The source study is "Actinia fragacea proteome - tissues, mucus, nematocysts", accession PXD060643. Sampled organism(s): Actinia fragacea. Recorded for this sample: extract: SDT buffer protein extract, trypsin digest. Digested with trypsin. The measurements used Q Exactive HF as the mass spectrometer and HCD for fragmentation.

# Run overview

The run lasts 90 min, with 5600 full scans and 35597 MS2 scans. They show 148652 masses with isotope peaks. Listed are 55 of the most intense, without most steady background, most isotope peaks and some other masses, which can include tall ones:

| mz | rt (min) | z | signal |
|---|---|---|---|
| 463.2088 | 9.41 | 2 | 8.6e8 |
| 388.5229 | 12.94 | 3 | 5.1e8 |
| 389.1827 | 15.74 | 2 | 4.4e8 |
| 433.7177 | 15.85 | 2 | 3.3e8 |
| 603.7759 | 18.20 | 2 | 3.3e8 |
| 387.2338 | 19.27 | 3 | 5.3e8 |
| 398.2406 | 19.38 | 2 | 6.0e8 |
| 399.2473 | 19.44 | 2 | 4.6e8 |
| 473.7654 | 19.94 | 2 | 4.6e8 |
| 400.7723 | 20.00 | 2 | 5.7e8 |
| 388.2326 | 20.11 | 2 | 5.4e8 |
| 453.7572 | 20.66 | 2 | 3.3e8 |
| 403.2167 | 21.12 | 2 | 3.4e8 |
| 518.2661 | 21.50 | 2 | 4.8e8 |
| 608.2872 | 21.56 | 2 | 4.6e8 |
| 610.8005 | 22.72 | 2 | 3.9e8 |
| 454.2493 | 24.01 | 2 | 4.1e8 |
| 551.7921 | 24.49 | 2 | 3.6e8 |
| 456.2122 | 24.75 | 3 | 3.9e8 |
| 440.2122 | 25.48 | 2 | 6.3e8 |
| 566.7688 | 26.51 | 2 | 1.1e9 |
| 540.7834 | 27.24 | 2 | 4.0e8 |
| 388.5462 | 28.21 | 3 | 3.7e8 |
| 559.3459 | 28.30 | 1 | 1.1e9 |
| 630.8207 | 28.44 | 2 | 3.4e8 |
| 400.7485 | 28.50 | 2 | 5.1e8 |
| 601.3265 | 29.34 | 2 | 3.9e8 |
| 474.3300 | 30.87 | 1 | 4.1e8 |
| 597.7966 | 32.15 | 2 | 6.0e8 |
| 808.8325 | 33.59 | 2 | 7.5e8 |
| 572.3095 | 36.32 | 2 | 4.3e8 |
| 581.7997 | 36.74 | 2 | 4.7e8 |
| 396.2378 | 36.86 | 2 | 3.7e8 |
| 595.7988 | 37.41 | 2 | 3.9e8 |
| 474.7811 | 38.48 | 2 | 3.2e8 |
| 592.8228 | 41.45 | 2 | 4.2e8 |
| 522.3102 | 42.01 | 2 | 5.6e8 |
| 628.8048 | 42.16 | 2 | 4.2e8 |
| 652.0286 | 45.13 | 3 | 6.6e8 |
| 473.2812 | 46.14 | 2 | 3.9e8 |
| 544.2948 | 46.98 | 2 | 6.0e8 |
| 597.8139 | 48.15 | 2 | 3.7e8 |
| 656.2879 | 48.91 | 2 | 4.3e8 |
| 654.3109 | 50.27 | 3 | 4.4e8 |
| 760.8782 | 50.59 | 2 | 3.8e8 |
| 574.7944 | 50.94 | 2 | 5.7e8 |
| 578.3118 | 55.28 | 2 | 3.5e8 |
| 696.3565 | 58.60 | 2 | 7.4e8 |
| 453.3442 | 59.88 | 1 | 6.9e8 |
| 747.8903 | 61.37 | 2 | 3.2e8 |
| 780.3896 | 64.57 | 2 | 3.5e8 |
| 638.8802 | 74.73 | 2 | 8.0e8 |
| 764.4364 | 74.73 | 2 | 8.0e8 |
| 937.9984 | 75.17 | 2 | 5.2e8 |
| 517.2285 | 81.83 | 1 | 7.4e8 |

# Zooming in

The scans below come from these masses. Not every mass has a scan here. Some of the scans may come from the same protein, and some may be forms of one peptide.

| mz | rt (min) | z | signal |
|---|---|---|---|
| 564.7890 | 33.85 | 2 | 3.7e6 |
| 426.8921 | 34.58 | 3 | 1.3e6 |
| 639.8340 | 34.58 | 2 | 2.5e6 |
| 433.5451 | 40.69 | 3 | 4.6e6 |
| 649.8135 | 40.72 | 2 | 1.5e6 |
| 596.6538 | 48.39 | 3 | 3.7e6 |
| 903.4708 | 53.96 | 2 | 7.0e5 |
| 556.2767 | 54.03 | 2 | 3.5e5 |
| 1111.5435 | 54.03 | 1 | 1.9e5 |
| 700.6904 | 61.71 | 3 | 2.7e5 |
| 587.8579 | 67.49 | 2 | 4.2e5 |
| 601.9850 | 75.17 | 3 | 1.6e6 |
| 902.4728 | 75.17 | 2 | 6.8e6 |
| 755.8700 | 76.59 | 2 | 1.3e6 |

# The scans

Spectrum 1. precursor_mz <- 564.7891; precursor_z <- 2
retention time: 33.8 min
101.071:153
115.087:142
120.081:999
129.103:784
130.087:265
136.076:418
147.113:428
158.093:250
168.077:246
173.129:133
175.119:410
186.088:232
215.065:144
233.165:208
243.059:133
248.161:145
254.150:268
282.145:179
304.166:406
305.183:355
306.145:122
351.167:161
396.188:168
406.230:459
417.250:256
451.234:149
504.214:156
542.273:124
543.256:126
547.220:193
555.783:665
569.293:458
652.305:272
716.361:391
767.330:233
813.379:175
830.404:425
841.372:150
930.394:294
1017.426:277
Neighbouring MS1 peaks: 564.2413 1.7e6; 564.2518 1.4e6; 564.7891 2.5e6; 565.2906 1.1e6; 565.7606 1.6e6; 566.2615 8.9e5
Fragment annotation: 147.113 (y1 +K), 248.161 (y2 +T), 305.183 (y3 +G), 406.230 (y4 +T), 569.293 (y5 +Y), 716.361 (y6 +F), 830.404 (y7 +N), 186.088 (b2 +QG), 129.103 (y1-H2O), 130.087 (y1-NH3), 813.379 (y7-NH3), 168.077 (b2-H2O), 282.145 (b3-NH3), 396.188 (b4-NH3), 542.273 (b5-H2O), 543.256 (b5-NH3), 101.071 (a1), 158.093 (a2), 555.783 (prec-H2O 2+), 120.081 (imm(F)), 136.076 (imm(Y))
Ranking: {"QGINFYTGTK": "99%"}

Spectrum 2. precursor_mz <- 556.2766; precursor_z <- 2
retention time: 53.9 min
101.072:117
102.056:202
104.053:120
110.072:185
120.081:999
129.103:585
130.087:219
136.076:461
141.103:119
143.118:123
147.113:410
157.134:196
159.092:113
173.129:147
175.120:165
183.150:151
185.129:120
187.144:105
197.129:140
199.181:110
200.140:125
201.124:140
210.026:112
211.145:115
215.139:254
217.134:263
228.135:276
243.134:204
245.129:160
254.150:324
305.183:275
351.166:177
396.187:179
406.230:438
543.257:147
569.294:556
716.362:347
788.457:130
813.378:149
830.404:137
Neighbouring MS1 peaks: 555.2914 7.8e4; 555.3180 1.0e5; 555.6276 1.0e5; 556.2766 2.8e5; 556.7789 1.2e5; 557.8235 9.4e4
Against scan 1, the neutral mass is about 17.02 Da lighter. The peaks in common include that scan's y1, y3, y4, y5, y6 and y7.
Fragment annotation: 147.113 (y1 +K), 305.183 (y3 +GT), 406.230 (y4 +T), 569.294 (y5 +Y), 716.362 (y6 +F), 830.404 (y7 +N), 396.187 (b4), 543.257 (b5 +F), 129.103 (y1-H2O), 130.087 (y1-NH3), 813.378 (y7-NH3), 254.150 (a3), 200.140 (IN-CO internal), 228.135 (IN internal), 101.072 (imm(Q)), 120.081 (imm(F)), 136.076 (imm(Y))
Ranking: {"(-17.03)-QGINFYTGTK": "99%"}

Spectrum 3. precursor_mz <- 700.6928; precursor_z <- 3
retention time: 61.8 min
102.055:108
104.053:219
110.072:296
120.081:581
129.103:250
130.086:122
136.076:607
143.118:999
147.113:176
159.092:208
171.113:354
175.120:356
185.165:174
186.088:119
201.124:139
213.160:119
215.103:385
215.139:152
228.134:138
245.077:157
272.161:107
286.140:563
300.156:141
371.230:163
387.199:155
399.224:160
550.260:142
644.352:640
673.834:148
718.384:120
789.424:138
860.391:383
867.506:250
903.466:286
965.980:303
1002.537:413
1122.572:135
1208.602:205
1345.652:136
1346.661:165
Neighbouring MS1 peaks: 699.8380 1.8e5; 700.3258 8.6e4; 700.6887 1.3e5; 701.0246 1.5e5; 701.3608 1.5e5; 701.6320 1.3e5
Fragment annotation: 175.120 (y1 +R), 644.352 (y5), 1208.602 (y10), 1345.652 (y11 +H), 171.113 (b2 +AV), 286.140 (b3 +D), 143.118 (a2), 215.103 (VD internal), 228.134 (LN internal), 245.077 (DE internal), 102.055 (imm(E)), 110.072 (imm(H)), 136.076 (imm(Y)), 159.092 (imm(W)), 1346.661 (y11 iso1)
Ranking: {"AVDELNLHSYSNLPSWVR": "90%"}

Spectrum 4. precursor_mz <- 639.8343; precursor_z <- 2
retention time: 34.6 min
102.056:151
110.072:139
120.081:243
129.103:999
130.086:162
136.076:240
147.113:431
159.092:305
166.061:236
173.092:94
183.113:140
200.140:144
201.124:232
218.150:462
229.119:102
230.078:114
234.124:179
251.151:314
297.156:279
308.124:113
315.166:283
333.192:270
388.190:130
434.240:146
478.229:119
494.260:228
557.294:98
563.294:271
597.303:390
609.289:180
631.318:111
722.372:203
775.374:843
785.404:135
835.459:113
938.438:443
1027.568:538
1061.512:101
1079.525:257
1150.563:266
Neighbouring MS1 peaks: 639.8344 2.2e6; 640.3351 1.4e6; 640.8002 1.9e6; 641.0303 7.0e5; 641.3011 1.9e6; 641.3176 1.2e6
Fragment annotation: 147.113 (y1 +K), 218.150 (y2 +A), 494.260 (y4 +FE), 609.289 (y5 +D), 722.372 (y6 +I), 835.459 (y7 +I), 1079.525 (y9 +DE), 1150.563 (y10 +A), 200.140 (b2 +KA), 315.166 (b3 +D), 557.294 (b5 +EI), 785.404 (b7 +ID), 1061.512 (b9 +FE), 129.103 (y1-H2O), 130.086 (y1-NH3), 201.124 (y2-NH3), 183.113 (b2-NH3), 297.156 (b3-H2O), 631.318 (prec-NH3 2+), 102.056 (imm(E)), 120.081 (imm(F))
Ranking: {"KADEIIDFEAK": "99%"}

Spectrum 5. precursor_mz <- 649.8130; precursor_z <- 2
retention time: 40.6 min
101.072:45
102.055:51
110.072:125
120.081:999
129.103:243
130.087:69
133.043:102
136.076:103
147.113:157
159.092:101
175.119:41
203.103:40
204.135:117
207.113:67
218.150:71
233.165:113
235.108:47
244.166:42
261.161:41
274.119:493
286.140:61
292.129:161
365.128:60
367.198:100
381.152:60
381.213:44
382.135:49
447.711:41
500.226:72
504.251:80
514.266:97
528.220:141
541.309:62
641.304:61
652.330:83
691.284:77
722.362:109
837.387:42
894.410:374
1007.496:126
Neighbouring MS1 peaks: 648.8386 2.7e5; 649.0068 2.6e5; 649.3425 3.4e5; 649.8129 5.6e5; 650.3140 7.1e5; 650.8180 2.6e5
Fragment annotation: 147.113 (y1 +K), 204.135 (y2 +G), 367.198 (y3 +Y), 514.266 (y4 +F), 722.362 (y6 +AH), 837.387 (y7 +D), 894.410 (y8 +G), 447.711 (y8 2+), 1007.496 (y9 +L), 504.251 (y9 2+), 292.129 (b3 +GSF), 129.103 (y1-H2O), 130.087 (y1-NH3), 274.119 (b3-H2O), 641.304 (prec-NH3 2+), 207.113 (SF-CO internal), 233.165 (FL-CO internal), 235.108 (SF internal), 261.161 (FL internal), 286.140 (LGD internal), 381.152 (GDAH internal), 110.072 (imm(H)), 120.081 (imm(F)), 136.076 (imm(Y))
Ranking: {"GSFLGDAHFYGK": "99%"}

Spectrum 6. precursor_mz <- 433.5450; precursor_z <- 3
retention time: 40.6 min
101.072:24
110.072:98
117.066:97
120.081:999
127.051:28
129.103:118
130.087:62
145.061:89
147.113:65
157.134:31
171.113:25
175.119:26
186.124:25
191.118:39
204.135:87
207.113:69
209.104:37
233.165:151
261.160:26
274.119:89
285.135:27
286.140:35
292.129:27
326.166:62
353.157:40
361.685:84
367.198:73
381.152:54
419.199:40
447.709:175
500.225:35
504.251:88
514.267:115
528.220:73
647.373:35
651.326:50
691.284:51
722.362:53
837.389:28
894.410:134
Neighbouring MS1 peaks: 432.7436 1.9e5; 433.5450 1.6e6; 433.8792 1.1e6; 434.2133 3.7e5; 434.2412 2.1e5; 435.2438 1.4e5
The same neutral mass as scan 5, at another charge and at about the same time. Recurring here: that scan's y2, y3, y4, y6, y7, y8, y8 2+ and y9 2+.
Fragment annotation: 147.113 (y1 +K), 204.135 (y2 +G), 367.198 (y3 +Y), 514.267 (y4 +F), 651.326 (y5 +H), 326.166 (y5 2+), 722.362 (y6 +A), 361.685 (y6 2+), 837.389 (y7 +D), 419.199 (y7 2+), 894.410 (y8 +G), 447.709 (y8 2+), 504.251 (y9 2+ +L), 145.061 (b2 +GS), 292.129 (b3 +F), 129.103 (y1-H2O), 130.087 (y1-NH3), 186.124 (y2-H2O), 127.051 (b2-H2O), 274.119 (b3-H2O), 117.066 (a2), 171.113 (LG internal), 209.104 (AH internal), 233.165 (FL-CO internal), 261.160 (FL internal), 285.135 (HF internal), 286.140 (LGD internal), 381.152 (GDAH internal), 110.072 (imm(H)), 120.081 (imm(F))
Ranking: {"GSFLGDAHFYGK": "99%"}

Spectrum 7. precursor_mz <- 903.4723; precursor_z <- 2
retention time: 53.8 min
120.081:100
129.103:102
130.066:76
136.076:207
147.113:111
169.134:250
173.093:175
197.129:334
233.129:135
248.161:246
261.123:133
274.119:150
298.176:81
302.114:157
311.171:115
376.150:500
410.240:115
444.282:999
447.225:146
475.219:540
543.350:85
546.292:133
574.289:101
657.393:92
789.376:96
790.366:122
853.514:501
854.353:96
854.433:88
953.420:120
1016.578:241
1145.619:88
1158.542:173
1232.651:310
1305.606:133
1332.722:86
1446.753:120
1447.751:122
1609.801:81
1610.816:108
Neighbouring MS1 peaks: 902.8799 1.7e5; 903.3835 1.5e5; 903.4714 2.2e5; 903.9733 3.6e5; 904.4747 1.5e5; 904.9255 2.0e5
Fragment annotation: 147.113 (y1 +K), 248.161 (y2 +T), 444.282 (y4 +PV), 543.350 (y5 +V), 657.393 (y6 +N), 853.514 (y8 +PV), 1016.578 (y9 +Y), 1145.619 (y10 +E), 1232.651 (y11 +S), 1446.753 (y13 +DV), 1609.801 (y14 +Y), 197.129 (b2 +VP), 475.219 (b4 +YD), 574.289 (b5 +V), 790.366 (b7 +SE), 953.420 (b8 +Y), 129.103 (y1-H2O), 169.134 (a2), 447.225 (a4), 546.292 (a5), 233.129 (PY-CO internal), 261.123 (PY internal), 298.176 (PVT internal), 311.171 (PVN internal), 376.150 (PYD internal), 410.240 (PVNV internal), 136.076 (imm(Y)), 1447.751 (y13 iso1), 1610.816 (y14 iso1)
Ranking: {"VPYDVSEYPVNVPVTK": "99%"}

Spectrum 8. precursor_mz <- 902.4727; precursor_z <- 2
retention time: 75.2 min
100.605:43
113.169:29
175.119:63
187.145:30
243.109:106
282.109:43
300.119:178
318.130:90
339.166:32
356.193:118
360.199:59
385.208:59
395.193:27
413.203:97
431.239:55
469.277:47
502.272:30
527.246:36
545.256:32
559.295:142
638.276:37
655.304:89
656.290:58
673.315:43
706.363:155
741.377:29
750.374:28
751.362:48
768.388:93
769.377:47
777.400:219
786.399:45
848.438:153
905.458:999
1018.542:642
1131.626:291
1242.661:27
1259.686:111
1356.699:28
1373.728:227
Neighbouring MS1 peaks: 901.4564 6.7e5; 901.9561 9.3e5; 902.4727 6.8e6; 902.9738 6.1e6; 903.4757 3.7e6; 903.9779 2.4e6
Fragment annotation: 175.119 (y1 +R), 360.199 (y3 +GQ), 431.239 (y4 +A), 502.272 (y5 +A), 559.295 (y6 +G), 706.363 (y7 +F), 777.400 (y8 +A), 848.438 (y9 +A), 905.458 (y10 +G), 1018.542 (y11 +I), 1131.626 (y12 +L), 1259.686 (y13 +Q), 318.130 (b3 +EST), 545.256 (b5 +IN), 673.315 (b6 +Q), 786.399 (b7 +L), 1242.661 (y13-NH3), 300.119 (b3-H2O), 413.203 (b4-H2O), 527.246 (b5-H2O), 655.304 (b6-H2O), 656.290 (b6-NH3), 768.388 (b7-H2O), 769.377 (b7-NH3), 243.109 (NQ internal), 356.193 (INQ internal), 469.277 (INQL internal)
Ranking: {"ESTINQLIGAAFGAAGQR": "99%"}

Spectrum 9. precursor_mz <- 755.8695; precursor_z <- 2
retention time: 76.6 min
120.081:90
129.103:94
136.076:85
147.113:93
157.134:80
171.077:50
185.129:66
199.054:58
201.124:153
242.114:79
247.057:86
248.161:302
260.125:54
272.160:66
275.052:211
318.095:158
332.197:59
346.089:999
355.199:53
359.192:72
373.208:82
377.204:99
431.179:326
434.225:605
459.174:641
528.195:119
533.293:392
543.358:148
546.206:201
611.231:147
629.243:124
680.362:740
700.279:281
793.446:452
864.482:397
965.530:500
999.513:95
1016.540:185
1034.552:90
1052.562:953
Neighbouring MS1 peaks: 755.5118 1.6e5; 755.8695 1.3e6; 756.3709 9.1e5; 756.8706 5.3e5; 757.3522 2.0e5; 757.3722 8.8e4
Fragment annotation: 147.113 (y1 +K), 248.161 (y2 +T), 377.204 (y3 +E), 434.225 (y4 +G), 533.293 (y5 +V), 680.362 (y6 +F), 793.446 (y7 +I), 864.482 (y8 +A), 965.530 (y9 +T), 1052.562 (y10 +S), 275.052 (b2 +C(+39.99)M), 346.089 (b3 +A), 459.174 (b4 +L), 546.206 (b5 +S), 129.103 (y1-H2O), 359.192 (y3-H2O), 1034.552 (y10-H2O), 528.195 (b5-H2O), 629.243 (b6-H2O), 700.279 (b7-H2O), 247.057 (a2), 318.095 (a3), 431.179 (a4), 157.134 (AL-CO internal), 185.129 (AL internal), 201.124 (LS internal), 242.114 (STA-H2O internal), 260.125 (STA internal), 272.160 (ALS internal), 332.197 (AIF internal), 373.208 (ALST internal), 120.081 (imm(F))
Ranking: {"C(+39.99)MALSTAIFVGETK": "75%"}

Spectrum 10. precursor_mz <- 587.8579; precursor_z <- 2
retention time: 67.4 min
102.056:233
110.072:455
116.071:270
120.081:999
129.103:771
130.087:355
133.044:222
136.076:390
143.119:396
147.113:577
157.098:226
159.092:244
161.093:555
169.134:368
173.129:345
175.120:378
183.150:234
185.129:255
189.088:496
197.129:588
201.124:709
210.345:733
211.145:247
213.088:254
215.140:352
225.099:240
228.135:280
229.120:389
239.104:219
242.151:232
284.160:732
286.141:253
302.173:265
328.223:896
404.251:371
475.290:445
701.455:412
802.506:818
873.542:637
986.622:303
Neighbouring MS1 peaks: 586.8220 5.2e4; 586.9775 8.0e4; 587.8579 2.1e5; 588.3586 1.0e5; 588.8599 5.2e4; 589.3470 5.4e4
Fragment annotation: 147.113 (y1 +K), 404.251 (y4 +SAV), 475.290 (y5 +A), 701.455 (y7 +LL), 802.506 (y8 +T), 873.542 (y9 +A), 986.622 (y10 +L), 189.088 (b2 +TS), 302.173 (b3 +L), 129.103 (y1-H2O), 130.087 (y1-NH3), 284.160 (b3-H2O), 161.093 (a2), 328.223 (TLL internal)
Ranking: {"TSLATLLASAVK": "99%"}

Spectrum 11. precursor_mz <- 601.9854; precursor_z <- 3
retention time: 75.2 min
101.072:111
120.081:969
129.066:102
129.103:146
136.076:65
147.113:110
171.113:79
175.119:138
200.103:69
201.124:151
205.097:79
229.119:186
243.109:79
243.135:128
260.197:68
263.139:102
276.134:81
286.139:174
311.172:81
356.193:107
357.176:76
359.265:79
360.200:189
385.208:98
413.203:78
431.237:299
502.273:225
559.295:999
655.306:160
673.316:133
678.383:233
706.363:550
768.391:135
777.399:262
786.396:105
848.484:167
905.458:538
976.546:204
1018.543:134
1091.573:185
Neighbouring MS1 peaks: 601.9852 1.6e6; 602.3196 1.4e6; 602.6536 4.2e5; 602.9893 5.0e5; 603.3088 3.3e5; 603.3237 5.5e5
The same neutral mass as scan 8, at another charge and at about the same time. The peaks in common include scan 8's y3, y4, y5, y6, y7, y8, y10 and y11.
Fragment annotation: 175.119 (y1 +R), 360.200 (y3 +GQ), 431.237 (y4 +A), 502.273 (y5 +A), 559.295 (y6 +G), 706.363 (y7 +F), 777.399 (y8 +A), 905.458 (y10 +GA), 1018.543 (y11 +I), 673.316 (b6), 786.396 (b7 +L), 413.203 (b4-H2O), 655.306 (b6-H2O), 768.391 (b7-H2O), 129.066 (GA internal), 171.113 (IG internal), 200.103 (GAA internal), 205.097 (FG internal), 243.109 (NQ internal), 276.134 (AFG internal), 356.193 (INQ internal), 101.072 (imm(Q)), 120.081 (imm(F))
Ranking: {"ESTINQLIGAAFGAAGQR": "99%"}

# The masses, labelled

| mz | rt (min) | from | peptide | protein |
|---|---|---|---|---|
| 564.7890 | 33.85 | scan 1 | QGINFYTGTK | methylmalonate-semialdehyde dehydrogenase (CoA acylating) (A0A6P8IA40) |
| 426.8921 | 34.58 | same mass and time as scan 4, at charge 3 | KADEIIDFEAK | Endothelin-converting enzyme 1-like (A0A6P8IE76) |
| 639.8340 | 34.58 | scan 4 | KADEIIDFEAK | Endothelin-converting enzyme 1-like (A0A6P8IE76) |
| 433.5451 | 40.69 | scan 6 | GSFLGDAHFYGK | methylmalonate-semialdehyde dehydrogenase (CoA acylating) (A0A6P8IA40) |
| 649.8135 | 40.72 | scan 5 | GSFLGDAHFYGK | methylmalonate-semialdehyde dehydrogenase (CoA acylating) (A0A6P8IA40) |
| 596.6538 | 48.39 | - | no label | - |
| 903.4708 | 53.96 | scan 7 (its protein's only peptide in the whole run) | VPYDVSEYPVNVPVTK | Neural cell adhesion molecule 2-like isoform X1 (A0A6P8IN98) (rests on one peptide) |
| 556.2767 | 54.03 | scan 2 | (-17.03)-QGINFYTGTK | methylmalonate-semialdehyde dehydrogenase (CoA acylating) (A0A6P8IA40) |
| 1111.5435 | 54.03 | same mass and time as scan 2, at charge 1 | (-17.03)-QGINFYTGTK | methylmalonate-semialdehyde dehydrogenase (CoA acylating) (A0A6P8IA40) |
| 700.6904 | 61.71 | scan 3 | AVDELNLHSYSNLPSWVR | Dynein heavy chain, cytoplasmic (A0A6P8I8B9) |
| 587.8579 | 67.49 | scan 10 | TSLATLLASAVK | Dynein heavy chain, cytoplasmic (A0A6P8I8B9) |
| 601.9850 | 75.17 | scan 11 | ESTINQLIGAAFGAAGQR | methylmalonate-semialdehyde dehydrogenase (CoA acylating) (A0A6P8IA40) |
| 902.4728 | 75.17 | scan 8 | ESTINQLIGAAFGAAGQR | methylmalonate-semialdehyde dehydrogenase (CoA acylating) (A0A6P8IA40) |
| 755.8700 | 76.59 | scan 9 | C(+39.99)MALSTAIFVGETK (uncertain) | methylmalonate-semialdehyde dehydrogenase (CoA acylating) (A0A6P8IA40), if the peptide is right |

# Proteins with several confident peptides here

- Scans 1, 2, 5, 6, 8 and 11: 3 peptides of methylmalonate-semialdehyde dehydrogenase (CoA acylating) (LOC116297478, A0A6P8IA40, Actinia tenebrosa). These scans cover residues 289-306 and 479-500 of its 524 residues. Scan 9 may belong here too.
- Scans 3 and 10: 2 peptides of Dynein heavy chain, cytoplasmic (LOC116299720, A0A6P8I8B9, Actinia tenebrosa). These scans cover residues 887-904 and 1713-1724 of its 4667 residues.